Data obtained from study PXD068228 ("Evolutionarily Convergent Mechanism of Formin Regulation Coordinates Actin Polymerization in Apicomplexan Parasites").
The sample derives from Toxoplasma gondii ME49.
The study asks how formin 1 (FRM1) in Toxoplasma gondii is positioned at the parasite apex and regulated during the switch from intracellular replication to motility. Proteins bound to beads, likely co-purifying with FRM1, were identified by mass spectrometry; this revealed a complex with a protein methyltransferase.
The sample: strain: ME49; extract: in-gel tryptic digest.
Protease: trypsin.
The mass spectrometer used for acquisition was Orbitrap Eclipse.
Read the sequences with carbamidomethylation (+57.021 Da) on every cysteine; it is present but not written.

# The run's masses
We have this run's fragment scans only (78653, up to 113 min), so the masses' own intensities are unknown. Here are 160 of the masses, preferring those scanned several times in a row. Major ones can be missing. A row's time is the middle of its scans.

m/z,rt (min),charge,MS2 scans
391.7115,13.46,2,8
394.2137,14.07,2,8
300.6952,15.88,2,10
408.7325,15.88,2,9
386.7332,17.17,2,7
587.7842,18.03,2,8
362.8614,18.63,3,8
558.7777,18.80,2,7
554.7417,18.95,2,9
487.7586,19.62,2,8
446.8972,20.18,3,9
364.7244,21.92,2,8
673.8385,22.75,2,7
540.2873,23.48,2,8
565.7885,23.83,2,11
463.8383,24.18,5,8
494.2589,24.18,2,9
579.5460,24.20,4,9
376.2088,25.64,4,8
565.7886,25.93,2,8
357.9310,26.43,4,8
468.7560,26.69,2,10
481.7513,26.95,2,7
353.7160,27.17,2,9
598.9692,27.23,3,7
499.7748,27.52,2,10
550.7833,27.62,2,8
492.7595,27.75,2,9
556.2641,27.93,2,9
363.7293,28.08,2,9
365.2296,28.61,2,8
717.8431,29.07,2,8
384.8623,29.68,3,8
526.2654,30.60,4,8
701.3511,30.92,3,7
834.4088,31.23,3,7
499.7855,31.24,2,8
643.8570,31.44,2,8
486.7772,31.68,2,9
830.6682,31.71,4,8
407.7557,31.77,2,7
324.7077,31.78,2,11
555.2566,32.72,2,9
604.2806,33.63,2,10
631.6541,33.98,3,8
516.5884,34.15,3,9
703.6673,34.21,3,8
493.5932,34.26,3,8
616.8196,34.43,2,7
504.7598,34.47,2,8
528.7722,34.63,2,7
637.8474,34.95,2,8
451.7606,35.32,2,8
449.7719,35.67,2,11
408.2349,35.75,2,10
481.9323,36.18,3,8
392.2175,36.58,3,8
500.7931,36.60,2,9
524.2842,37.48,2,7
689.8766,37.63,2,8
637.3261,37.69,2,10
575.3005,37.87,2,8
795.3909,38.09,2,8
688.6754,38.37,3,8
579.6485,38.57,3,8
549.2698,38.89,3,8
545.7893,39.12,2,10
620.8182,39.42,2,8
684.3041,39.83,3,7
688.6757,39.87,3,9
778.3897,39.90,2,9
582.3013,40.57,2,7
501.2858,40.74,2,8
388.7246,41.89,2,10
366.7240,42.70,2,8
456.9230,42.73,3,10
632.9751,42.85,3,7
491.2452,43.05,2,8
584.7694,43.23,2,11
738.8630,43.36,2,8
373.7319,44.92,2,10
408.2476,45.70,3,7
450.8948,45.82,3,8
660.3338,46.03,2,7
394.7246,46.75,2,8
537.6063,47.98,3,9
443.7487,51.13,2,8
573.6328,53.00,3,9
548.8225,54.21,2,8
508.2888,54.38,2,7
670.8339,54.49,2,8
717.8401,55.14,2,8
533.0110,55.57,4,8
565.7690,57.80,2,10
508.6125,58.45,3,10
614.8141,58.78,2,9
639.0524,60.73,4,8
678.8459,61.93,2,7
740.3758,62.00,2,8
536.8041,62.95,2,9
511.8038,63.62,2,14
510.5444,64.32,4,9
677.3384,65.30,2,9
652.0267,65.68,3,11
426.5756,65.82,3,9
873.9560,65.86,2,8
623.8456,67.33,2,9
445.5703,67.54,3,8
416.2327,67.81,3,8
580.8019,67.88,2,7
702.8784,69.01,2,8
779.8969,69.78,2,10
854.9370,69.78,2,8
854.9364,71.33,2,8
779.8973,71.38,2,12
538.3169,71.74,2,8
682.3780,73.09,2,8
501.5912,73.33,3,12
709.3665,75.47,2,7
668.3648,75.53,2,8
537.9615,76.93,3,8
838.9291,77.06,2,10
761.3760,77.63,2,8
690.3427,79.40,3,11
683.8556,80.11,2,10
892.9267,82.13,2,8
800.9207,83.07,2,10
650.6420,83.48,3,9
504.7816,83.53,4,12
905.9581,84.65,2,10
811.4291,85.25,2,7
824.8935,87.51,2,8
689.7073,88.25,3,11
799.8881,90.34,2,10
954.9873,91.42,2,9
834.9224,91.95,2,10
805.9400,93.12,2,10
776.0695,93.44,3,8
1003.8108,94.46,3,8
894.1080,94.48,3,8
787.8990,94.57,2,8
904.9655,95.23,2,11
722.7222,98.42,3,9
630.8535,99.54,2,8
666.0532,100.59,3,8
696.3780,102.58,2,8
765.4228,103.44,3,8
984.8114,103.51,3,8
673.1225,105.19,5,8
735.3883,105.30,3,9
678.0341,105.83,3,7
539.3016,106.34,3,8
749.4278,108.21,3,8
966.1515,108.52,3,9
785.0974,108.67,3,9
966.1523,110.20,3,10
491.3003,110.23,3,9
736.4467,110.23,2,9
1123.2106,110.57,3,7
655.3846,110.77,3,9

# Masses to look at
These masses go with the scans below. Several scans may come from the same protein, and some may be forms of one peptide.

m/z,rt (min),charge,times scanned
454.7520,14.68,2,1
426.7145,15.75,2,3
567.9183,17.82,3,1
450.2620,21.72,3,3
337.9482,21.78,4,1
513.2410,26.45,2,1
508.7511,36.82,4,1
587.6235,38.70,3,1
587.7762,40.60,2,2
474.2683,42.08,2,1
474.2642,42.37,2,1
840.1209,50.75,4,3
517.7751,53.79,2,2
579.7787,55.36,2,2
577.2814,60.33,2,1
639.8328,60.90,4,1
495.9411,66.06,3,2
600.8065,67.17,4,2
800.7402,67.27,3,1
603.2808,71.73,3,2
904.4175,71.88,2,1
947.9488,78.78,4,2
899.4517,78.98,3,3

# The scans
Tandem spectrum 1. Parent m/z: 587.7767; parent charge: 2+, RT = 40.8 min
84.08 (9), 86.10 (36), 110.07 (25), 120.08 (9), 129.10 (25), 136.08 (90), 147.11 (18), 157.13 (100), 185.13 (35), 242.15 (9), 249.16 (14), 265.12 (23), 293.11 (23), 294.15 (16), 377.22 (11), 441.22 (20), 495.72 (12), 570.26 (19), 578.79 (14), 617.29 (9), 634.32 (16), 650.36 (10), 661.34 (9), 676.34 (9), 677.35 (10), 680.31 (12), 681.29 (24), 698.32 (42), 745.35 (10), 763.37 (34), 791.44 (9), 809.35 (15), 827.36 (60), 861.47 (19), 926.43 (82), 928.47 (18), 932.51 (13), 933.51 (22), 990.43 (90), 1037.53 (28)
Annotation:
147.11,y1
294.15,y2
441.22,y3
570.26,y4
698.32,y5
827.36,y6
990.43,y7
495.72,y7²⁺
185.13,b2
129.10,y1-H2O
377.22,y3-CH4SO
634.32,y5-CH4SO
680.31,y5-H2O
681.29,y5-NH3
763.37,y6-CH4SO
809.35,y6-H2O
926.43,y7-CH4SO
157.13,a2
265.12,YE-CO internal
293.11,YE internal
84.08,Imm-K-NH3
86.10,Imm-L/I
120.08,Imm-F
136.08,Imm-Y
Candidates, best first:
1. ALYEQEFM[Oxidation]K: almost certain
From: Alternative splicing type 3 and, putative (TGME49_210980, A0A125YRL4)

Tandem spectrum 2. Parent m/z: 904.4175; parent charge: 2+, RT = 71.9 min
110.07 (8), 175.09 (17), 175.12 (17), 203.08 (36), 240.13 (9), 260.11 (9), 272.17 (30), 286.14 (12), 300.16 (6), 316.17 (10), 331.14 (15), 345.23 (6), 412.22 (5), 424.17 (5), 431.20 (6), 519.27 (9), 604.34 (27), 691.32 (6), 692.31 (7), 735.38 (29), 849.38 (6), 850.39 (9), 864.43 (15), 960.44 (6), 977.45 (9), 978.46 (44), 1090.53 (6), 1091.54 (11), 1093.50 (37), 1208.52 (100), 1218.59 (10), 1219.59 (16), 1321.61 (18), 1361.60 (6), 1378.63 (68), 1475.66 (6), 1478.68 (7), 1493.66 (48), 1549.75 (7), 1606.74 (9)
Annotation:
175.12,y1
519.27,y4
691.32,y6
849.38,y8
977.45,y9
1090.53,y10
1218.59,y12
1378.63,y13
260.11,b2
331.14,b3
431.20,y3-NH3
960.44,y9-NH3
1361.60,y13-NH3
300.16,DAL internal
1219.59,y12 iso1
Candidates, best first:
1. VCAVCGALQSAGDALCR: almost certain
From: Alternative splicing type 3 and, putative (TGME49_210980, A0A125YRL4)

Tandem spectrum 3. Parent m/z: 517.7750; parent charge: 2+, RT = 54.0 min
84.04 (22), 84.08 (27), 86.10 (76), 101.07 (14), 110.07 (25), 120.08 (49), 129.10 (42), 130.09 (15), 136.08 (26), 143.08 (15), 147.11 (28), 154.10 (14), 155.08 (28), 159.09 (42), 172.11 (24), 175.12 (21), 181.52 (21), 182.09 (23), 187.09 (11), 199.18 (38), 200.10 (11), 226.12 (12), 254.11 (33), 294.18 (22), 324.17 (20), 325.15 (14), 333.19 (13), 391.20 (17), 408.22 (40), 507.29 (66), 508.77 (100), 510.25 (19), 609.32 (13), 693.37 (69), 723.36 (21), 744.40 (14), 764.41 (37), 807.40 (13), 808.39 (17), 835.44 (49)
Annotation:
147.11,y1
294.18,y2
408.22,y3
507.29,y4
693.37,y5
764.41,y6
835.44,y7
200.10,b2
129.10,y1-H2O
130.09,y1-NH3
391.20,y3-NH3
182.09,b2-H2O
254.11,b3-NH3
324.17,b4-H2O
325.15,b4-NH3
510.25,b5-H2O
609.32,b6-H2O
723.36,b7-H2O
101.07,a1
172.11,a2
508.77,prec-H2O²⁺
143.08,AA internal
84.04,Imm-Q-NH3
84.08,Imm-K-NH3
120.08,Imm-F
159.09,Imm-W
Candidates, best first:
1. QAAAWVNFK: almost certain
From: RING-type E3 ubiquitin transferase (TGME49_261450, S8GLX9)

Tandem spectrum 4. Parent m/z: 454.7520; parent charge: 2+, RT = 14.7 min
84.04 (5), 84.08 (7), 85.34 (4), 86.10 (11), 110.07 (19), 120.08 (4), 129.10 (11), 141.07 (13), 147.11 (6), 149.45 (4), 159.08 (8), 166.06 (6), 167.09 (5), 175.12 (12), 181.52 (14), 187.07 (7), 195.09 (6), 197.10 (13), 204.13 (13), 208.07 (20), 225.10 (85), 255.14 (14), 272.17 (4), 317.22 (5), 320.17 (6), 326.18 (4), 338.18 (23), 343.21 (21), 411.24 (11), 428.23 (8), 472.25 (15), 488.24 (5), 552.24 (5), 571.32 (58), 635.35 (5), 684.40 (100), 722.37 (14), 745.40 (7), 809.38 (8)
Annotation:
175.12,y1
272.17,y2
343.21,y3
472.25,y4
571.32,y5
684.40,y6
411.24,y7²⁺
225.10,b2
338.18,b3
255.14,y2-NH3
326.18,y3-NH3
320.17,b3-H2O
197.10,a2
84.04,Imm-E-H2O
86.10,Imm-L/I
110.07,Imm-H
Candidates, best first:
1. SHLVEAPR: almost certain
From: Alternative splicing type 3 and, putative (TGME49_210980, A0A125YRL4)

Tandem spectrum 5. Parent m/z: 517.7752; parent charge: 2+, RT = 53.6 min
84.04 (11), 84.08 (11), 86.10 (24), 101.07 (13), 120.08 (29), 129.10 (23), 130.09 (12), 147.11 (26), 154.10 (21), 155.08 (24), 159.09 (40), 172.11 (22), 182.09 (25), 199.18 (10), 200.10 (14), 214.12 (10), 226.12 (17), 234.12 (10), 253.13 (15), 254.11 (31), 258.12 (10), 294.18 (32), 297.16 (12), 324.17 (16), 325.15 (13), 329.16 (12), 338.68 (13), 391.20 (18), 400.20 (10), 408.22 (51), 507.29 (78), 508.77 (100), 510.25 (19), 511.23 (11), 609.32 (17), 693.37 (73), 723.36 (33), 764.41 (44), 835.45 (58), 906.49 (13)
Same precursor as scan 3 and at about the same time. The peaks in common include scan 3's b2, y1, y2, y3, y4, y5, y6 and y7.
Annotation:
147.11,y1
294.18,y2
408.22,y3
507.29,y4
693.37,y5
764.41,y6
835.45,y7
906.49,y8
200.10,b2
129.10,y1-H2O
130.09,y1-NH3
391.20,y3-NH3
338.68,y5-NH3²⁺
182.09,b2-H2O
253.13,b3-H2O
254.11,b3-NH3
324.17,b4-H2O
325.15,b4-NH3
510.25,b5-H2O
511.23,b5-NH3
609.32,b6-H2O
723.36,b7-H2O
101.07,a1
172.11,a2
508.77,prec-H2O²⁺
214.12,VN internal
258.12,AW internal
329.16,AAW internal
400.20,WVN internal
84.04,Imm-Q-NH3
84.08,Imm-K-NH3
120.08,Imm-F
159.09,Imm-W
Candidates, best first:
1. QAAAWVNFK: almost certain
From: RING-type E3 ubiquitin transferase (TGME49_261450, S8GLX9)

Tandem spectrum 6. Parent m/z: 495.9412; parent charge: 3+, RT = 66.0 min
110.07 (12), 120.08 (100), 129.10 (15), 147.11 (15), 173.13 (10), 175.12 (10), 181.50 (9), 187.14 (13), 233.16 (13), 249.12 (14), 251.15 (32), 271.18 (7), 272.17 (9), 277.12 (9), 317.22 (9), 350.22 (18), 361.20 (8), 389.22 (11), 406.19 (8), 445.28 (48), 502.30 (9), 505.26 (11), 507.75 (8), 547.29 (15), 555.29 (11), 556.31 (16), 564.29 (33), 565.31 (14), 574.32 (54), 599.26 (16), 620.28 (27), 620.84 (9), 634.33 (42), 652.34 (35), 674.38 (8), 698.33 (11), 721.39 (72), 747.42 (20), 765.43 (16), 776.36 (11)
Annotation:
147.11,y1
317.22,y3
445.28,y5
574.32,y6
721.39,y7
361.20,y7²⁺
251.15,b2
350.22,b3
565.31,b6
652.34,b7
765.43,b8
129.10,y1-H2O
556.31,y6-H2O
547.29,b6-H2O
634.33,b7-H2O
747.42,b8-H2O
249.12,FE-CO internal
277.12,FE internal
110.07,Imm-H
120.08,Imm-F
Candidates, best first:
1. LHVGSASLFEGAGLK: almost certain
From: RING-type E3 ubiquitin transferase (TGME49_261450, S8GLX9)
Probable co-eluting peptide: DHFQAVITAIGQGK, 3+, precursor 495.60. Ions: y4 389.22, y5 502.30, b5 599.26, y7 674.38, b6 698.33

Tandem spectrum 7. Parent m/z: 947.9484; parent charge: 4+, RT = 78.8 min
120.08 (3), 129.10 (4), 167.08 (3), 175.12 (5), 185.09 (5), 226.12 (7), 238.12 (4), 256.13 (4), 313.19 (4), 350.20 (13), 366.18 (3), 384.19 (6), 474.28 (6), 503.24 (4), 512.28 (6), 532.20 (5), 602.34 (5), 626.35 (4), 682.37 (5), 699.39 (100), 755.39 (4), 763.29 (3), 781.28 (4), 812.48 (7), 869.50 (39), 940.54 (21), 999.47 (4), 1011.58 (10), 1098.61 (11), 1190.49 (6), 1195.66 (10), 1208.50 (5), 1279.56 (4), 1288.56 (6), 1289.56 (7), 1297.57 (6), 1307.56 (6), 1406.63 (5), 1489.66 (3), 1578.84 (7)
Annotation:
175.12,y1
474.28,y3
602.34,y4
699.39,y5
350.20,y5²⁺
812.48,y6
869.50,y7
940.54,y8
1011.58,y9
1098.61,y10
1195.66,y11
1578.84,y16
781.28,b7
1208.50,b11
1307.56,b12
1406.63,b13
1297.57,b25²⁺
682.37,y5-NH3
532.20,b5-H2O
1190.49,b11-H2O
1289.56,b12-H2O
1288.56,b25-H2O²⁺
1279.56,a12
167.08,PS-H2O internal
185.09,PS internal
226.12,PQ internal
238.12,APS-H2O internal
256.13,APS internal
313.19,PSK internal
384.19,PAGAS internal
626.35,PSKDVV internal
120.08,Imm-F
Candidates, best first:
1. ETGFDCAPSKDVVEEDSSEKPAGASPSAAGIPQWLR: highly likely
From: RING-type E3 ubiquitin transferase (TGME49_261450, S8GLX9)

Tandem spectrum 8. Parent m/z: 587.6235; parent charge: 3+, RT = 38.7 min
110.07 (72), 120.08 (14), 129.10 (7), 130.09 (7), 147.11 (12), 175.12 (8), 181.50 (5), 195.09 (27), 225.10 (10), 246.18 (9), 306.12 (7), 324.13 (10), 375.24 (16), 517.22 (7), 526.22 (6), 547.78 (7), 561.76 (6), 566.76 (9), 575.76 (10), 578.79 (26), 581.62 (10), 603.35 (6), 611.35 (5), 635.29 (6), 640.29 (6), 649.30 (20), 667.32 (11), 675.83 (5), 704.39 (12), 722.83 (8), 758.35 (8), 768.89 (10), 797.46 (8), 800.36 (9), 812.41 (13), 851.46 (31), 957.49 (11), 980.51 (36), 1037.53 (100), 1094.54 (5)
Annotation:
147.11,y1
246.18,y2
611.35,y5
797.46,y7
957.49,y8
1094.54,y9
547.78,y9²⁺
675.83,y12²⁺
768.89,y14²⁺
812.41,y15²⁺
225.10,b2
667.32,b7
526.22,b10²⁺
575.76,b11²⁺
649.30,b12²⁺
722.83,b13²⁺
758.35,b14²⁺
129.10,y1-H2O
130.09,y1-NH3
517.22,b10-H2O²⁺
566.76,b11-H2O²⁺
640.29,b12-H2O²⁺
581.62,prec-H2O³⁺
110.07,Imm-H
120.08,Imm-F
Candidates, best first:
1. HSSVAGQHCSVFFAVK: almost certain
From: RING-type E3 ubiquitin transferase (TGME49_261450, S8GLX9)
Probable co-eluting peptide: HGEFTLDTVR, 2+, precursor 587.80. Ions: y1 175.12, b2 195.09, b3 324.13, y3 375.24, y5 603.35, y6 704.39, b7 800.36, y7 851.46, y8 980.51, y9 1037.53

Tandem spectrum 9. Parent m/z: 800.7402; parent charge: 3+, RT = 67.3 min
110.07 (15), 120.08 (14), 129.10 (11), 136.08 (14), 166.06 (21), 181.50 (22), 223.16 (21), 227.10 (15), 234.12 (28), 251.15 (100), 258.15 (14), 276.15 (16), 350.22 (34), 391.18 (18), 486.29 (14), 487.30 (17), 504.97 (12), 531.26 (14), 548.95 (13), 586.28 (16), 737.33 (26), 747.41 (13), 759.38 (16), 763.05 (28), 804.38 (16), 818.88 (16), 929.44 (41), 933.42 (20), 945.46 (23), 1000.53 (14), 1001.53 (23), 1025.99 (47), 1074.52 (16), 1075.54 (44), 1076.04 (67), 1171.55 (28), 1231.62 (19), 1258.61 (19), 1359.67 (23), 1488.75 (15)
Relative to scan 6, this peptide measures about 914.40 Da heavier. Recurring here: that scan's b2 and b3. Moved by the same mass: that scan's y3 to 1231.62 (y11 here), y5 to 1359.67 (y13 here).
Annotation:
276.15,y2
391.18,y3
804.38,y7
933.42,y8
531.26,y9²⁺
1231.62,y11
1359.67,y13
1025.99,y20²⁺
1075.54,y21²⁺
763.05,y22³⁺
251.15,b2
350.22,b3
129.10,y1-H2O
258.15,y2-H2O
945.46,y18-NH3²⁺
747.41,b8-H2O
223.16,a2
110.07,Imm-H
120.08,Imm-F
1076.04,y21²⁺ iso1
Candidates, best first:
1. LHVGSASLFEGAGLKEGNELDEK: highly likely
From: RING-type E3 ubiquitin transferase (TGME49_261450, S8GLX9)

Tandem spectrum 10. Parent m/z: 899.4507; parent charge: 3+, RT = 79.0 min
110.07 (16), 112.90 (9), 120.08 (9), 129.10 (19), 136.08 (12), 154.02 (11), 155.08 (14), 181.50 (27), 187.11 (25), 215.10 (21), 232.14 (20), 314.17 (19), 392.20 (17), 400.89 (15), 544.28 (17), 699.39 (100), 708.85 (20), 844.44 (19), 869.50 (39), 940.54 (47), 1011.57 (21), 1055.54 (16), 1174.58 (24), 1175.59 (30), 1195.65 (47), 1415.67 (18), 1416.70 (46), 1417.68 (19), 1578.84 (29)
Relative to scan 7, this peptide measures about 1092.43 Da lighter. The peaks in common include that scan's y5, y7, y8, y9, y11 and y16.
Annotation:
699.39,y5
869.50,y7
940.54,y8
1011.57,y9
1195.65,y11
1578.84,y16
215.10,b2
314.17,b3
187.11,a2
Candidates, best first:
1. DVVEEDSSEKPAGASPSAAGIPQWLR: highly likely
From: RING-type E3 ubiquitin transferase (TGME49_261450, S8GLX9)

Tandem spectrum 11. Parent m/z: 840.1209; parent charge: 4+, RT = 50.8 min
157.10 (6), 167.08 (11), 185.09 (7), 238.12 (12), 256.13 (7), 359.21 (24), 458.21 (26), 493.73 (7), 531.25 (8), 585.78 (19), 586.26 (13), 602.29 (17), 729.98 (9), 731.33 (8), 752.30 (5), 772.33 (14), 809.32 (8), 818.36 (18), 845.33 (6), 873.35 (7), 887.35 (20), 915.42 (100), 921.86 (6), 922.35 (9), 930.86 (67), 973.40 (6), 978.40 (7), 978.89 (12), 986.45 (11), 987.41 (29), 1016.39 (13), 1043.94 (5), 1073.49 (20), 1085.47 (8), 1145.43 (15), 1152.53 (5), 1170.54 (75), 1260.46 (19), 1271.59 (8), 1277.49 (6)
Annotation:
359.21,y3
531.25,y5
602.29,y6
731.33,y7
818.36,y8
915.42,y9
458.21,y9²⁺
986.45,y10
493.73,y10²⁺
1073.49,y11
1170.54,y12
585.78,y12²⁺
1271.59,y13
586.26,b5
772.33,b7
887.35,b8
1016.39,b9
1145.43,b10
1260.46,b11
752.30,b13²⁺
809.32,b14²⁺
873.35,b16²⁺
930.86,b17²⁺
987.41,b18²⁺
1043.94,b19²⁺
729.98,b20³⁺
1152.53,y12-H2O
921.86,b17-H2O²⁺
922.35,b17-NH3²⁺
978.40,b18-H2O²⁺
978.89,b18-NH3²⁺
1085.47,b20-H2O²⁺
157.10,PS-CO internal
167.08,PS-H2O internal
185.09,PS internal
238.12,PSA-H2O internal
256.13,PSA internal
Candidates, best first:
1. DRGEQGEDEEDKDNAGDLLTPSAPSEAGDSPR: almost certain
From: RING-type E3 ubiquitin transferase (TGME49_261450, S8GLX9)

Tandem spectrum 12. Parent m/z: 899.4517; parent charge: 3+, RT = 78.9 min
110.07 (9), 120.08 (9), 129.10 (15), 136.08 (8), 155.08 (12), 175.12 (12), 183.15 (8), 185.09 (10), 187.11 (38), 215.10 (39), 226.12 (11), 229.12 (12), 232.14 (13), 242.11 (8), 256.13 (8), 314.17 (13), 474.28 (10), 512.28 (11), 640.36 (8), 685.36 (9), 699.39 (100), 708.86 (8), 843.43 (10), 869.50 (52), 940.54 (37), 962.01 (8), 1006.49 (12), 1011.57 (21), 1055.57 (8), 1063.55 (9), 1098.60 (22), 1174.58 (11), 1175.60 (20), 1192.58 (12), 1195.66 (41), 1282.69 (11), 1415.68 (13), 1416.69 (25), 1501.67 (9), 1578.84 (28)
The same precursor as scan 10 and at about the same time. Shared peaks include that scan's b2, b3, y5, y7, y8, y9, y11 and y16.
Annotation:
175.12,y1
474.28,y3
699.39,y5
869.50,y7
940.54,y8
1011.57,y9
1098.60,y10
1195.66,y11
1282.69,y12
1578.84,y16
962.01,y19²⁺
215.10,b2
314.17,b3
1501.67,b15
187.11,a2
185.09,SP internal
226.12,PQ internal
229.12,VE internal
256.13,ASP internal
Candidates, best first:
1. DVVEEDSSEKPAGASPSAAGIPQWLR: almost certain
From: RING-type E3 ubiquitin transferase (TGME49_261450, S8GLX9)

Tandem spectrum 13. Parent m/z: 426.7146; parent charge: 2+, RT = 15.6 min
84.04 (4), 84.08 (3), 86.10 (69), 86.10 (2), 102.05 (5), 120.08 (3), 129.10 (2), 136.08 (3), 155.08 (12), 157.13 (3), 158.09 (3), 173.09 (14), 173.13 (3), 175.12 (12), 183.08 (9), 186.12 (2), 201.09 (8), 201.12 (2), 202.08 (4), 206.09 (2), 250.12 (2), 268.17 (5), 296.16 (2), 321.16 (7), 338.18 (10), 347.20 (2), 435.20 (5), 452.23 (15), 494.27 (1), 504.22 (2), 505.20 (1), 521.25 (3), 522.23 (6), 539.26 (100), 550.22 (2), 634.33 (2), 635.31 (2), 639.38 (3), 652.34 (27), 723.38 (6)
Annotation:
175.12,y1
338.18,y2
452.23,y3
539.26,y4
652.34,y5
723.38,y6
201.09,b2
158.09,y1-NH3
321.16,y2-NH3
435.20,y3-NH3
521.25,y4-H2O
522.23,y4-NH3
634.33,y5-H2O
635.31,y5-NH3
183.08,b2-H2O
296.16,b3-H2O
102.05,a1
173.09,a2
173.13,IS-CO internal
201.12,IS internal
202.08,SN internal
84.04,Imm-E-H2O
86.10,Imm-L/I
136.08,Imm-Y
Candidates, best first:
1. EAISNYR: almost certain
From: RING-type E3 ubiquitin transferase (TGME49_261450, S8GLX9)

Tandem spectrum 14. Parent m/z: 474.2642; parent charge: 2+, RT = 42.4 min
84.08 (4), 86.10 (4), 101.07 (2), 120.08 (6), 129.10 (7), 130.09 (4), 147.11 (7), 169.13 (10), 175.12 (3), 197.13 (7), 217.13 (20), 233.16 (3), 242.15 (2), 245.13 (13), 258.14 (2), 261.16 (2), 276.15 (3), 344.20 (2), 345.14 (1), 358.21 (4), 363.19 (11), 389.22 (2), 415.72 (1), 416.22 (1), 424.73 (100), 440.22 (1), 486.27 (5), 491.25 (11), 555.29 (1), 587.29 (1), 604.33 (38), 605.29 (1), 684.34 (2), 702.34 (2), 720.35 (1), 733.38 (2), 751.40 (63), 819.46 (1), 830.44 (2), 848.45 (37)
Annotation:
147.11,y1
276.15,y2
363.19,y3
491.25,y4
604.33,y5
751.40,y6
848.45,y7
424.73,y7²⁺
197.13,b2
344.20,b3
129.10,y1-H2O
130.09,y1-NH3
258.14,y2-H2O
733.38,y6-H2O
830.44,y7-H2O
415.72,y7-H2O²⁺
416.22,y7-NH3²⁺
169.13,a2
217.13,PF-CO internal
233.16,FL-CO internal
242.15,LQ internal
245.13,PF internal
261.16,FL internal
345.14,QSE internal
358.21,PFL internal
389.22,FLQ internal
486.27,PFLQ internal
702.34,PFLQSE internal
84.08,Imm-K-NH3
86.10,Imm-L/I
101.07,Imm-Q
120.08,Imm-F
Candidates, best first:
1. VPFLQSEK: almost certain
From: RING-type E3 ubiquitin transferase (TGME49_261450, S8GLX9)

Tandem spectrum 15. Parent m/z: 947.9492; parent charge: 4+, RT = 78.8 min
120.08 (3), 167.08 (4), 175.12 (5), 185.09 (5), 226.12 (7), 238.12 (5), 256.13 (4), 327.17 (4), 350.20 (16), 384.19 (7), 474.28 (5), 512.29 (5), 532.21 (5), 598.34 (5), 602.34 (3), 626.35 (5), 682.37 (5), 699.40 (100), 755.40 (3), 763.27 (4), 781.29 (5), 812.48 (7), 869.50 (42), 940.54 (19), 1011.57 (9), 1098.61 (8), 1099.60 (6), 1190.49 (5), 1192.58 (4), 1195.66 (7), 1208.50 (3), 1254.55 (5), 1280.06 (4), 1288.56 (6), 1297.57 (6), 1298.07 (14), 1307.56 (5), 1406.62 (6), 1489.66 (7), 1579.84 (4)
Same precursor as scan 7 and at about the same time. Recurring here: scan 7's y5, y5²⁺, y6, y7, y8, y9, y10 and y11.
Annotation:
175.12,y1
474.28,y3
602.34,y4
699.40,y5
350.20,y5²⁺
812.48,y6
869.50,y7
940.54,y8
1011.57,y9
1098.61,y10
1195.66,y11
598.34,y11²⁺
781.29,b7
1208.50,b11
1307.56,b12
1406.62,b13
1297.57,b25²⁺
682.37,y5-NH3
532.21,b5-H2O
763.27,b7-H2O
1190.49,b11-H2O
1288.56,b25-H2O²⁺
167.08,PS-H2O internal
185.09,PS internal
226.12,PQ internal
238.12,APS-H2O internal
256.13,APS internal
327.17,PSAA internal
384.19,PAGAS internal
626.35,PSKDVV internal
120.08,Imm-F
1298.07,b25²⁺ iso1
Candidates, best first:
1. ETGFDCAPSKDVVEEDSSEKPAGASPSAAGIPQWLR: highly likely
From: RING-type E3 ubiquitin transferase (TGME49_261450, S8GLX9)

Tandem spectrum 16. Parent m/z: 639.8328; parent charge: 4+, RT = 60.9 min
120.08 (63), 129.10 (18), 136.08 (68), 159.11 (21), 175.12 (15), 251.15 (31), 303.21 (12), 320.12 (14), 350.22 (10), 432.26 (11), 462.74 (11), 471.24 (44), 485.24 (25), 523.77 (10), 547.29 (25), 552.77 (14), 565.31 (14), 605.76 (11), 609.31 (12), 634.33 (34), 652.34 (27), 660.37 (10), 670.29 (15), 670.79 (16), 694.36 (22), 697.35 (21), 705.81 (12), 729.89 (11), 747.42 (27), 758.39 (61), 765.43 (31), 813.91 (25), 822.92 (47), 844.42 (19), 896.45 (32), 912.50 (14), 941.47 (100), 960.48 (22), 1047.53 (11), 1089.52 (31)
Compared with scan 9, this peptide measures about 156.10 Da heavier. Shared peaks include that scan's b2 and b3. Shifted by that mass, divided by the ion's charge: that scan's y2 to 432.26 (y3 here), y3 to 547.29 (y4 here), y7 to 960.48 (y8 here), y8 to 1089.52 (y9 here), y9²⁺ to 609.31 (y10²⁺ here).
Annotation:
175.12,y1
303.21,y2
432.26,y3
547.29,y4
660.37,y5
960.48,y8
1089.52,y9
609.31,y10²⁺
694.36,y12²⁺
729.89,y13²⁺
758.39,y14²⁺
822.92,y15²⁺
896.45,y16²⁺
251.15,b2
350.22,b3
565.31,b6
652.34,b7
765.43,b8
912.50,b9
813.91,y15-H2O²⁺
634.33,b7-H2O
747.42,b8-H2O
120.08,Imm-F
Candidates, best first:
1. LHVGSASLFEGAGLKEGNELDEKR: almost certain
From: RING-type E3 ubiquitin transferase (TGME49_261450, S8GLX9)

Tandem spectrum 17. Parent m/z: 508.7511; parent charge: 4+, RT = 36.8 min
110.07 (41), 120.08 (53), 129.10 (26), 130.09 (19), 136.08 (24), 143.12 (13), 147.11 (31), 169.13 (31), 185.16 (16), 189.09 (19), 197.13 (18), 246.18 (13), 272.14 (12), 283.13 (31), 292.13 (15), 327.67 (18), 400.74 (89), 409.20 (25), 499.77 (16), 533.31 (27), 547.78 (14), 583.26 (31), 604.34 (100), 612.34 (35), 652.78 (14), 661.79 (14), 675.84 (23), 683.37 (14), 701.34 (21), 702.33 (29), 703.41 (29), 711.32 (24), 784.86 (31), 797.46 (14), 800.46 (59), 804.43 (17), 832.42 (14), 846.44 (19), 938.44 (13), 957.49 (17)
Compared with scan 8, the neutral mass is about 271.13 Da heavier. Recurring here: that scan's y1, y2, y7, y8, y9²⁺ and y12²⁺. Moved by the same mass, divided by the ion's charge: scan 8's b7 to 938.44 (b9 here), b10²⁺ to 661.79 (b12²⁺ here), b11²⁺ to 711.32 (b13²⁺ here), b12²⁺ to 784.86 (b14²⁺ here).
Annotation:
147.11,y1
246.18,y2
797.46,y7
957.49,y8
547.78,y9²⁺
675.84,y12²⁺
272.14,b2
409.20,b3
583.26,b5
292.13,b5²⁺
938.44,b9
661.79,b12²⁺
711.32,b13²⁺
784.86,b14²⁺
129.10,y1-H2O
130.09,y1-NH3
283.13,b5-H2O²⁺
652.78,b12-H2O²⁺
702.33,b13-H2O²⁺
110.07,Imm-H
120.08,Imm-F
Candidates, best first:
1. DRHSSVAGQHCSVFFAVK: almost certain
From: RING-type E3 ubiquitin transferase (TGME49_261450, S8GLX9)

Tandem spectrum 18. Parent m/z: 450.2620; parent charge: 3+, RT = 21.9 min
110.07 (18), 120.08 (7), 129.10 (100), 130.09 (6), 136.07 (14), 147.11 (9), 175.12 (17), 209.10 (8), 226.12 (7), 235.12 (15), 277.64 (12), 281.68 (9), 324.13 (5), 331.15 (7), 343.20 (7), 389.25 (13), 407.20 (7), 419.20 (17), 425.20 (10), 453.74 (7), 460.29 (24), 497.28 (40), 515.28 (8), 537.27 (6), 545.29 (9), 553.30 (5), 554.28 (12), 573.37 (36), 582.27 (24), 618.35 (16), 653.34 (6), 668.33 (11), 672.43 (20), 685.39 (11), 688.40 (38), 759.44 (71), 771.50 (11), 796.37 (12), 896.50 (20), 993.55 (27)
Annotation:
175.12,y1
389.25,y3
460.29,y4
573.37,y5
688.40,y6
759.44,y7
896.50,y8
993.55,y9
497.28,y9²⁺
618.35,y11²⁺
545.29,y10-H2O²⁺
209.10,HA internal
235.12,PH internal
324.13,HAD internal
110.07,Imm-H
Candidates, best first:
1. LKNPHADIATIR: almost certain
From: Alternative splicing type 3 and, putative (TGME49_210980, A0A125YRL4)

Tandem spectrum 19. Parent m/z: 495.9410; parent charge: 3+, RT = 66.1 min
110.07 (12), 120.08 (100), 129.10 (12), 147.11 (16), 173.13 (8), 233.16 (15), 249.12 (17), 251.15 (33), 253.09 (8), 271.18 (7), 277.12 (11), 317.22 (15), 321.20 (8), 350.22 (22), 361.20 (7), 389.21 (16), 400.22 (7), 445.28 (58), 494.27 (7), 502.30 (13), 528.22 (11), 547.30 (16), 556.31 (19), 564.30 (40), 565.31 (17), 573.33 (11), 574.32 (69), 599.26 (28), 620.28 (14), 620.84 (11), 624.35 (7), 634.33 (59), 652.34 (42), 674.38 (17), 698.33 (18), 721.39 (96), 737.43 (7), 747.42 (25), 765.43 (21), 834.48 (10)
The same precursor as scan 6 and at about the same time. Shared peaks include scan 6's b7, b8, y1, y3, y5, y6, y7 and y7²⁺.
Annotation:
147.11,y1
317.22,y3
445.28,y5
574.32,y6
721.39,y7
361.20,y7²⁺
834.48,y8
251.15,b2
350.22,b3
494.27,b5
565.31,b6
652.34,b7
765.43,b8
129.10,y1-H2O
556.31,y6-H2O
547.30,b6-H2O
634.33,b7-H2O
747.42,b8-H2O
624.35,a7
737.43,a8
249.12,FE-CO internal
277.12,FE internal
110.07,Imm-H
120.08,Imm-F
Candidates, best first:
1. LHVGSASLFEGAGLK: almost certain
From: RING-type E3 ubiquitin transferase (TGME49_261450, S8GLX9)
Probable co-eluting peptide: DHFQAVITAIGQGK, 3+, precursor 495.60. Ions: b2 253.09, y4 389.21, y5 502.30, b4 528.22, y6 573.33, b5 599.26, y7 674.38, b6 698.33

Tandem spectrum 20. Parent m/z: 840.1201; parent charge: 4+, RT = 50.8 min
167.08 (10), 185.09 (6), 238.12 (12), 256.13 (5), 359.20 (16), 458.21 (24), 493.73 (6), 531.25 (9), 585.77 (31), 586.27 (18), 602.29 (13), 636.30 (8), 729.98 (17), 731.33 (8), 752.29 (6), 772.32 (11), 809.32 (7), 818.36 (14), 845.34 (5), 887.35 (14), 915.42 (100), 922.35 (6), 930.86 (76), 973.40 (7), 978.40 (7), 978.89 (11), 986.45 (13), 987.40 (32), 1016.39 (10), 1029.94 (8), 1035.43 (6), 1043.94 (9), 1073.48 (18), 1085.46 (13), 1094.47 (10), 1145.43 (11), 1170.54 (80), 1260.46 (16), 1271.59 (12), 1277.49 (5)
The same precursor as scan 11 and at about the same time. Recurring here: that scan's y8, y9, y10, y10²⁺, y11, y12, y12²⁺ and y13.
Annotation:
359.20,y3
531.25,y5
602.29,y6
731.33,y7
818.36,y8
915.42,y9
986.45,y10
493.73,y10²⁺
1073.48,y11
1170.54,y12
585.77,y12²⁺
1271.59,y13
636.30,y13²⁺
772.32,b7
887.35,b8
1016.39,b9
1145.43,b10
1260.46,b11
752.29,b13²⁺
809.32,b14²⁺
930.86,b17²⁺
987.40,b18²⁺
1043.94,b19²⁺
1094.47,b20²⁺
729.98,b20³⁺
922.35,b17-NH3²⁺
978.40,b18-H2O²⁺
978.89,b18-NH3²⁺
1035.43,b19-NH3²⁺
1085.46,b20-H2O²⁺
167.08,PS-H2O internal
185.09,PS internal
238.12,PSA-H2O internal
256.13,PSA internal
Candidates, best first:
1. DRGEQGEDEEDKDNAGDLLTPSAPSEAGDSPR: almost certain
From: RING-type E3 ubiquitin transferase (TGME49_261450, S8GLX9)

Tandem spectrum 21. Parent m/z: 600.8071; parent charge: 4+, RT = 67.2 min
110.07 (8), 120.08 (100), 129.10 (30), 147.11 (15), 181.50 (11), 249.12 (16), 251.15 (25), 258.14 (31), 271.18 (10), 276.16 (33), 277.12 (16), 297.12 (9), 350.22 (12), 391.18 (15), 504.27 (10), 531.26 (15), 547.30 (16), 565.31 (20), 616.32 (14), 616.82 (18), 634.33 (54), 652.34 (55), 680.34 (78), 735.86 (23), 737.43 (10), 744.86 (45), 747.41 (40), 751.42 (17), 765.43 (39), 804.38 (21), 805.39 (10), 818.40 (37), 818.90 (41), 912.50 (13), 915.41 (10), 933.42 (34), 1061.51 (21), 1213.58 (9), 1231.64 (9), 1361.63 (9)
The same neutral mass as scan 9, at another charge and at about the same time. Shared peaks include scan 9's b2, b3, y2, y3, y7, y8, y9²⁺ and y11.
Annotation:
147.11,y1
276.16,y2
391.18,y3
504.27,y4
804.38,y7
933.42,y8
1061.51,y9
531.26,y9²⁺
1231.64,y11
616.32,y11²⁺
680.34,y13²⁺
744.86,y14²⁺
818.40,y15²⁺
251.15,b2
350.22,b3
565.31,b6
652.34,b7
765.43,b8
912.50,b9
129.10,y1-H2O
258.14,y2-H2O
915.41,y8-H2O
735.86,y14-H2O²⁺
547.30,b6-H2O
634.33,b7-H2O
747.41,b8-H2O
737.43,a8
249.12,FE-CO internal
277.12,FE internal
110.07,Imm-H
120.08,Imm-F
616.82,y11²⁺ iso1
818.90,y15²⁺ iso1
Candidates, best first:
1. LHVGSASLFEGAGLKEGNELDEK: almost certain
From: RING-type E3 ubiquitin transferase (TGME49_261450, S8GLX9)

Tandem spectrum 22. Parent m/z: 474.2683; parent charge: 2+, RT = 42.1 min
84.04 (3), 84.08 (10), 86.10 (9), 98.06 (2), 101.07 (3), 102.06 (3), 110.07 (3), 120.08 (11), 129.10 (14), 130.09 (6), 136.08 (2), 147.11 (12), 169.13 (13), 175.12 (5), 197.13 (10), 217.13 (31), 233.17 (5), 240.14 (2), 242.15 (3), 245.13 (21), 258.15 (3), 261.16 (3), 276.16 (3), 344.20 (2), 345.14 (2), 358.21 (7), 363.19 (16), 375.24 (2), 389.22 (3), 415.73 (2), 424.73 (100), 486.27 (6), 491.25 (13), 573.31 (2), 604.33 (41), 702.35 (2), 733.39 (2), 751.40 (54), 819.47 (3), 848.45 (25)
Same precursor as scan 14 and at about the same time. Recurring here: that scan's y1, y2, y3, y4, y5, y6, y7 and y7²⁺.
Annotation:
147.11,y1
276.16,y2
363.19,y3
491.25,y4
604.33,y5
751.40,y6
848.45,y7
424.73,y7²⁺
197.13,b2
344.20,b3
129.10,y1-H2O
130.09,y1-NH3
258.15,y2-H2O
733.39,y6-H2O
415.73,y7-H2O²⁺
169.13,a2
217.13,PF-CO internal
233.17,FL-CO internal
242.15,LQ internal
245.13,PF internal
261.16,FL internal
345.14,QSE internal
358.21,PFL internal
389.22,FLQ internal
486.27,PFLQ internal
573.31,PFLQS internal
702.35,PFLQSE internal
84.04,Imm-E-H2O
84.08,Imm-K-NH3
86.10,Imm-L/I
101.07,Imm-Q
102.06,Imm-E
120.08,Imm-F
Candidates, best first:
1. VPFLQSEK: highly likely
From: RING-type E3 ubiquitin transferase (TGME49_261450, S8GLX9)

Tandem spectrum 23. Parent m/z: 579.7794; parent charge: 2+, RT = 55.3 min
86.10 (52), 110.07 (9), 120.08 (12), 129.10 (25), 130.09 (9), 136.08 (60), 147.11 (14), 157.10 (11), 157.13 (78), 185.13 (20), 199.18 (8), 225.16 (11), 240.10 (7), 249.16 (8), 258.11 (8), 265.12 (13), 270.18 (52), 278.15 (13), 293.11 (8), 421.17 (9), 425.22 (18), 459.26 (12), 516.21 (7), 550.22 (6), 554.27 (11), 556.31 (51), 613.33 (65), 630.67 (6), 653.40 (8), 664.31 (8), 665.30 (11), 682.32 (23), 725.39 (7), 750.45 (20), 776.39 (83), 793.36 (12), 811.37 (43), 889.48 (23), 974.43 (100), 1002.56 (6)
Against scan 1, this peptide measures about 15.99 Da lighter. Shared peaks include that scan's b2 and y1. Moved by the same mass: scan 1's y2 to 278.15, y3 to 425.22, y4 to 554.27, y5 to 682.32, y6 to 811.37.
Annotation:
147.11,y1
278.15,y2
425.22,y3
554.27,y4
682.32,y5
811.37,y6
974.43,y7
185.13,b2
129.10,y1-H2O
130.09,y1-NH3
664.31,y5-H2O
665.30,y5-NH3
793.36,y6-H2O
157.13,a2
240.10,EQ-H2O internal
258.11,EQ internal
265.12,YE-CO internal
293.11,YE internal
421.17,YEQ internal
550.22,YEQE internal
86.10,Imm-L/I
120.08,Imm-F
136.08,Imm-Y
Candidates, best first:
1. ALYEQEFMK: almost certain
From: Alternative splicing type 3 and, putative (TGME49_210980, A0A125YRL4)

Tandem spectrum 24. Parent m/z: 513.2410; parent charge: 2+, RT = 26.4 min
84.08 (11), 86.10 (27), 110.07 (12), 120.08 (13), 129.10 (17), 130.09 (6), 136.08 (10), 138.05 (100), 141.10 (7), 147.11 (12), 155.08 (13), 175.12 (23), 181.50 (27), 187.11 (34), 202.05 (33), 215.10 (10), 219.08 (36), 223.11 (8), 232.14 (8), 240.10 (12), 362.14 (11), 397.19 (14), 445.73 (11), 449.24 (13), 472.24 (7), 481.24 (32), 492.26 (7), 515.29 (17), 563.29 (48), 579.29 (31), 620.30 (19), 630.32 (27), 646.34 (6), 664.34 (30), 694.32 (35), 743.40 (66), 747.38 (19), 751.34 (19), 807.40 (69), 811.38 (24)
Annotation:
175.12,y1
232.14,y2
492.26,y4
579.29,y5
694.32,y6
807.40,y7
219.08,b2
515.29,y5-CH4SO
630.32,y6-CH4SO
743.40,y7-CH4SO
155.08,b2-CH4SO
481.24,prec-CH4SO²⁺
86.10,Imm-L/I
Candidates, best first:
1. AM[Oxidation]LDSLM[Oxidation]GR: almost certain
From: Alternative splicing type 3 and, putative (TGME49_210980, A0A125YRL4)

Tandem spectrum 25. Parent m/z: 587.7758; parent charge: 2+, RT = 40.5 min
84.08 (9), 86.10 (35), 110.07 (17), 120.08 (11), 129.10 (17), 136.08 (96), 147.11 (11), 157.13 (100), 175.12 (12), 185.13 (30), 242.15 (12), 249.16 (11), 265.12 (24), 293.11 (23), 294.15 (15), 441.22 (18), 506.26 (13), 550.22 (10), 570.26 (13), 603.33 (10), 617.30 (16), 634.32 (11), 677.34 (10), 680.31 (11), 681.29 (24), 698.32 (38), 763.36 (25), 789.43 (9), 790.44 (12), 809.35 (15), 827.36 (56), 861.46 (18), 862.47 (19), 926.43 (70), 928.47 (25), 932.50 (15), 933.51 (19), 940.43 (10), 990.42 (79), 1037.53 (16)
The same precursor as scan 1 and at about the same time. The peaks in common include that scan's b2, y1, y2, y3, y4, y5, y6 and y7.
Annotation:
147.11,y1
294.15,y2
441.22,y3
570.26,y4
698.32,y5
827.36,y6
990.42,y7
185.13,b2
129.10,y1-H2O
506.26,y4-CH4SO
634.32,y5-CH4SO
680.31,y5-H2O
681.29,y5-NH3
763.36,y6-CH4SO
809.35,y6-H2O
926.43,y7-CH4SO
157.13,a2
265.12,YE-CO internal
293.11,YE internal
550.22,YEQE internal
84.08,Imm-K-NH3
86.10,Imm-L/I
120.08,Imm-F
136.08,Imm-Y
Candidates, best first:
1. ALYEQEFM[Oxidation]K: almost certain
From: Alternative splicing type 3 and, putative (TGME49_210980, A0A125YRL4)

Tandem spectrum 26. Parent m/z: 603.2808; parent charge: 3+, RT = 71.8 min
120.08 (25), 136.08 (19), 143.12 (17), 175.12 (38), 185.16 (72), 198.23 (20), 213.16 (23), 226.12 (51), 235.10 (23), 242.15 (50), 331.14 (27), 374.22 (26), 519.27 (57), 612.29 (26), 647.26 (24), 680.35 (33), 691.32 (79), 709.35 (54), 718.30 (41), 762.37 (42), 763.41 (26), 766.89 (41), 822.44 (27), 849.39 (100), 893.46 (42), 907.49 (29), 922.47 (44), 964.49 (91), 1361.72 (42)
Same neutral mass as scan 2, at another charge and at about the same time. The peaks in common include scan 2's b3, y1, y4, y6 and y8.
Annotation:
175.12,y1
519.27,y4
691.32,y6
762.37,y7
849.39,y8
331.14,b3
647.26,b6
718.30,b7
242.15,GAL internal
Candidates, best first:
1. VCAVCGALQSAGDALCR: almost certain
From: Alternative splicing type 3 and, putative (TGME49_210980, A0A125YRL4)

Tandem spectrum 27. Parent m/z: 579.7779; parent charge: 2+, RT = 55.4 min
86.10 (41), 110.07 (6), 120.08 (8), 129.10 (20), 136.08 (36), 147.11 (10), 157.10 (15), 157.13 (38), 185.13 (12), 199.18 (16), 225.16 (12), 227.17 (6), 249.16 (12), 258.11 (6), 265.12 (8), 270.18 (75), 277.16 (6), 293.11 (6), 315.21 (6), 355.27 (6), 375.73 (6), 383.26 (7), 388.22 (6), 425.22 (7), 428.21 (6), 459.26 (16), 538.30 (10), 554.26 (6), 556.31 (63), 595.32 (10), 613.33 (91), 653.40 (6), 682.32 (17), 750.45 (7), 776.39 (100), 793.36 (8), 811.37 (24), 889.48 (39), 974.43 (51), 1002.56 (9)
Same precursor as scan 23 and at about the same time. Shared peaks include scan 23's b2, y1, y3, y4, y5, y6 and y7.
Annotation:
147.11,y1
425.22,y3
554.26,y4
682.32,y5
811.37,y6
974.43,y7
185.13,b2
129.10,y1-H2O
793.36,y6-H2O
157.13,a2
86.10,Imm-L/I
120.08,Imm-F
136.08,Imm-Y
Candidates, best first:
1. ALYEQEFMK: almost certain
From: Alternative splicing type 3 and, putative (TGME49_210980, A0A125YRL4)

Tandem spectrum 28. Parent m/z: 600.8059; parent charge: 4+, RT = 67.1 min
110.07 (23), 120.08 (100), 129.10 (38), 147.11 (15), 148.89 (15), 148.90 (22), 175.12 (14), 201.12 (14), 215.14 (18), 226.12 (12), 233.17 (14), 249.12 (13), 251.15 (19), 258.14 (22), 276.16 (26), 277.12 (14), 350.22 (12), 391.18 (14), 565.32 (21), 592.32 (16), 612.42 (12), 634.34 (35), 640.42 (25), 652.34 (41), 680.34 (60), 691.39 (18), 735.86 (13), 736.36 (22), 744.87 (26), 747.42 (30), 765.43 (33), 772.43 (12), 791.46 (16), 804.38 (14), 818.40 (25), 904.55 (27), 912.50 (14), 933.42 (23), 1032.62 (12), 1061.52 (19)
Same neutral mass as scan 9, at another charge and at about the same time. Shared peaks include scan 9's b2, b3, y2, y3, y7 and y8.
Annotation:
147.11,y1
276.16,y2
391.18,y3
804.38,y7
933.42,y8
1061.52,y9
680.34,y13²⁺
744.87,y14²⁺
818.40,y15²⁺
251.15,b2
350.22,b3
565.32,b6
652.34,b7
765.43,b8
912.50,b9
129.10,y1-H2O
258.14,y2-H2O
735.86,y14-H2O²⁺
736.36,y14-NH3²⁺
634.34,b7-H2O
747.42,b8-H2O
201.12,SL internal
249.12,FE-CO internal
277.12,FE internal
110.07,Imm-H
120.08,Imm-F
Candidates, best first:
1. LHVGSASLFEGAGLKEGNELDEK: almost certain
From: RING-type E3 ubiquitin transferase (TGME49_261450, S8GLX9)

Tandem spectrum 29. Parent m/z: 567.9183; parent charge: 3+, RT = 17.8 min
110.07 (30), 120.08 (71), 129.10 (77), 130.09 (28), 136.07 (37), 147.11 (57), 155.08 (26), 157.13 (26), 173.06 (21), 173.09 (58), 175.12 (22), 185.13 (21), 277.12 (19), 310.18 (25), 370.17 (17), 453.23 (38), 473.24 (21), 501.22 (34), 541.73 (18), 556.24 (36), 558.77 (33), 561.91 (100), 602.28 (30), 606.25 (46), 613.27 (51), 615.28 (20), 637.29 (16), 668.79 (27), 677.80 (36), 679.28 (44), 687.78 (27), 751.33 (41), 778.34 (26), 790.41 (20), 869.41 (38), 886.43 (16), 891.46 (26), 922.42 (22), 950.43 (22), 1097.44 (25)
Annotation:
147.11,y1
310.18,y2
473.24,y3
602.28,y4
370.17,y5²⁺
1097.44,y8
613.27,y9²⁺
677.80,y10²⁺
751.33,y11²⁺
501.22,y11³⁺
129.10,y1-H2O
130.09,y1-NH3
668.79,y10-H2O²⁺
778.34,y12-NH3²⁺
541.73,b9-H2O²⁺
606.25,b10-H2O²⁺
687.78,b11-H2O²⁺
173.09,a2
561.91,prec-H2O³⁺
277.12,FE internal
110.07,Imm-H
120.08,Imm-F
136.07,Imm-Y
Candidates, best first:
1. EAFEKDENHEYYK: almost certain
From: Alternative splicing type 3 and, putative (TGME49_210980, A0A125YRL4)

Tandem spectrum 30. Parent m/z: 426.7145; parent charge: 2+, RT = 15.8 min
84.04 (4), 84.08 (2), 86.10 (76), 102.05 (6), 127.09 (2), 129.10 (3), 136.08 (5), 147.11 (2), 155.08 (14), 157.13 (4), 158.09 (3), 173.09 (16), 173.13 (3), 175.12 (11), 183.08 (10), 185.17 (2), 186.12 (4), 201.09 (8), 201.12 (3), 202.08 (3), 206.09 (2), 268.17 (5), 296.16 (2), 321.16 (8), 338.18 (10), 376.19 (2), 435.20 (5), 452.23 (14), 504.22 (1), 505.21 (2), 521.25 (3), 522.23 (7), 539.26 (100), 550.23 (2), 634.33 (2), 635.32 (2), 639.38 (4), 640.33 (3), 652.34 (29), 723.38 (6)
Same precursor as scan 13 and at about the same time. Shared peaks include that scan's b2, y1, y2, y3, y4, y5 and y6.
Annotation:
175.12,y1
338.18,y2
452.23,y3
539.26,y4
652.34,y5
723.38,y6
201.09,b2
158.09,y1-NH3
321.16,y2-NH3
435.20,y3-NH3
521.25,y4-H2O
522.23,y4-NH3
634.33,y5-H2O
635.32,y5-NH3
183.08,b2-H2O
296.16,b3-H2O
102.05,a1
173.09,a2
173.13,IS-CO internal
201.12,IS internal
202.08,SN internal
84.04,Imm-E-H2O
86.10,Imm-L/I
136.08,Imm-Y
Candidates, best first:
1. EAISNYR: almost certain
From: RING-type E3 ubiquitin transferase (TGME49_261450, S8GLX9)

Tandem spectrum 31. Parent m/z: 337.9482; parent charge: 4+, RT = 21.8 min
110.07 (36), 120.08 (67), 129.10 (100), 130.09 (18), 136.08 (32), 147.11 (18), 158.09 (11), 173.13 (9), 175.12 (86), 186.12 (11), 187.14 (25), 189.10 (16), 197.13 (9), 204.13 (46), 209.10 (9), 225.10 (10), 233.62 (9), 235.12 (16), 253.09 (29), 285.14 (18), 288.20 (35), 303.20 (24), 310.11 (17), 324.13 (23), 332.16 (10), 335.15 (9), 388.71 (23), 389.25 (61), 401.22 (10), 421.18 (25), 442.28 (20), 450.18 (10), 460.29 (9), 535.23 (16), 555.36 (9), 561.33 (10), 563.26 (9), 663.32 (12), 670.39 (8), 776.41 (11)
The same neutral mass as scan 18, in a different charge state and at about the same time. Recurring here: scan 18's y1, y3 and y4.
Annotation:
175.12,y1
288.20,y2
389.25,y3
460.29,y4
776.41,b7
388.71,b7²⁺
158.09,y1-NH3
186.12,y3-H2O²⁺
442.28,y4-H2O
555.36,y5-H2O
670.39,y6-H2O
324.13,HAD internal
421.18,PHAD internal
110.07,Imm-H
Candidates, best first:
1. LKNPHADIATIR: highly likely
From: Alternative splicing type 3 and, putative (TGME49_210980, A0A125YRL4)

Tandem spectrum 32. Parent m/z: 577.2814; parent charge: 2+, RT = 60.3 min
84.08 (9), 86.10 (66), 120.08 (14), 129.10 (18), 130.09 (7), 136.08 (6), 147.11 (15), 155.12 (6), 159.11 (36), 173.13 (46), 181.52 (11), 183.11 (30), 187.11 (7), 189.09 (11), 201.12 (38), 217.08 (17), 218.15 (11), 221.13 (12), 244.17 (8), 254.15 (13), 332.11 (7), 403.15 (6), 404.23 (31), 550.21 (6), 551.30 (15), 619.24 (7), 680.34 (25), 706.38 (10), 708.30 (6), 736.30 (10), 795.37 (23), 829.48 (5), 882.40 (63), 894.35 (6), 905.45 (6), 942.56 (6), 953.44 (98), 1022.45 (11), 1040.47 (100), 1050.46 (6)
Annotation:
147.11,y1
218.15,y2
404.23,y3
551.30,y4
680.34,y5
795.37,y6
882.40,y7
953.44,y8
1040.47,y9
201.12,b2
129.10,y1-H2O
130.09,y1-NH3
1022.45,y9-H2O
183.11,b2-H2O
254.15,b3-H2O
173.13,a2
244.17,a3
332.11,SDE internal
403.15,ASDE internal
84.08,Imm-K-NH3
86.10,Imm-L/I
120.08,Imm-F
Candidates, best first:
1. LSASDEFWAK: almost certain
From: RING-type E3 ubiquitin transferase (TGME49_261450, S8GLX9)

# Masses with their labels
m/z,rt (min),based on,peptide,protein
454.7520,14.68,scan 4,SHLVEAPR,"Alternative splicing type 3 and, putative (A0A125YRL4)"
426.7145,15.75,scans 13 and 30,EAISNYR,RING-type E3 ubiquitin transferase (S8GLX9)
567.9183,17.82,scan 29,EAFEKDENHEYYK,"Alternative splicing type 3 and, putative (A0A125YRL4)"
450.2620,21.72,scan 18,LKNPHADIATIR,"Alternative splicing type 3 and, putative (A0A125YRL4)"
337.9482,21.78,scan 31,LKNPHADIATIR,"Alternative splicing type 3 and, putative (A0A125YRL4)"
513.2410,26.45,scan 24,AM[Oxidation]LDSLM[Oxidation]GR,"Alternative splicing type 3 and, putative (A0A125YRL4)"
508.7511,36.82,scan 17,DRHSSVAGQHCSVFFAVK,RING-type E3 ubiquitin transferase (S8GLX9)
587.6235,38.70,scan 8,HSSVAGQHCSVFFAVK,RING-type E3 ubiquitin transferase (S8GLX9)
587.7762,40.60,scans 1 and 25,ALYEQEFM[Oxidation]K,"Alternative splicing type 3 and, putative (A0A125YRL4)"
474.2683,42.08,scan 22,VPFLQSEK,RING-type E3 ubiquitin transferase (S8GLX9)
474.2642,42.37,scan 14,VPFLQSEK,RING-type E3 ubiquitin transferase (S8GLX9)
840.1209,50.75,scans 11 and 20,DRGEQGEDEEDKDNAGDLLTPSAPSEAGDSPR,RING-type E3 ubiquitin transferase (S8GLX9)
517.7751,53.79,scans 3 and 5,QAAAWVNFK,RING-type E3 ubiquitin transferase (S8GLX9)
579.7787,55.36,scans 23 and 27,ALYEQEFMK,"Alternative splicing type 3 and, putative (A0A125YRL4)"
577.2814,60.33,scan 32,LSASDEFWAK,RING-type E3 ubiquitin transferase (S8GLX9)
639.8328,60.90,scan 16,LHVGSASLFEGAGLKEGNELDEKR,RING-type E3 ubiquitin transferase (S8GLX9)
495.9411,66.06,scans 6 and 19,LHVGSASLFEGAGLK,RING-type E3 ubiquitin transferase (S8GLX9)
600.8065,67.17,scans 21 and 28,LHVGSASLFEGAGLKEGNELDEK,RING-type E3 ubiquitin transferase (S8GLX9)
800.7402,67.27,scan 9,LHVGSASLFEGAGLKEGNELDEK,RING-type E3 ubiquitin transferase (S8GLX9)
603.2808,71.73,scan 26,VCAVCGALQSAGDALCR,"Alternative splicing type 3 and, putative (A0A125YRL4)"
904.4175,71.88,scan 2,VCAVCGALQSAGDALCR,"Alternative splicing type 3 and, putative (A0A125YRL4)"
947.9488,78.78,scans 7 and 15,ETGFDCAPSKDVVEEDSSEKPAGASPSAAGIPQWLR,RING-type E3 ubiquitin transferase (S8GLX9)
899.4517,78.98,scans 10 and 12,DVVEEDSSEKPAGASPSAAGIPQWLR,RING-type E3 ubiquitin transferase (S8GLX9)

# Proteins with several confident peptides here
- Scans 1, 2, 4, 18, 23, 24, 25, 26, 27, 29 and 31: 6 peptides of Alternative splicing type 3 and, putative (TGME49_210980, A0A125YRL4). These scans cover residues 6-14, 68-89, 169-180, 186-202 and 518-525 of its 554 residues.
- Scans 3, 5, 6, 7, 8, 9, 10, 11, 12, 13, 14, 15, 16, 17, 19, 20, 21, 22, 28, 30 and 32: 12 peptides of RING-type E3 ubiquitin transferase (TGME49_261450, S8GLX9). These scans cover residues 194-212, 293-328, 343-374, 437-443, 458-481, 595-612 and 637-644 of its 1111 residues.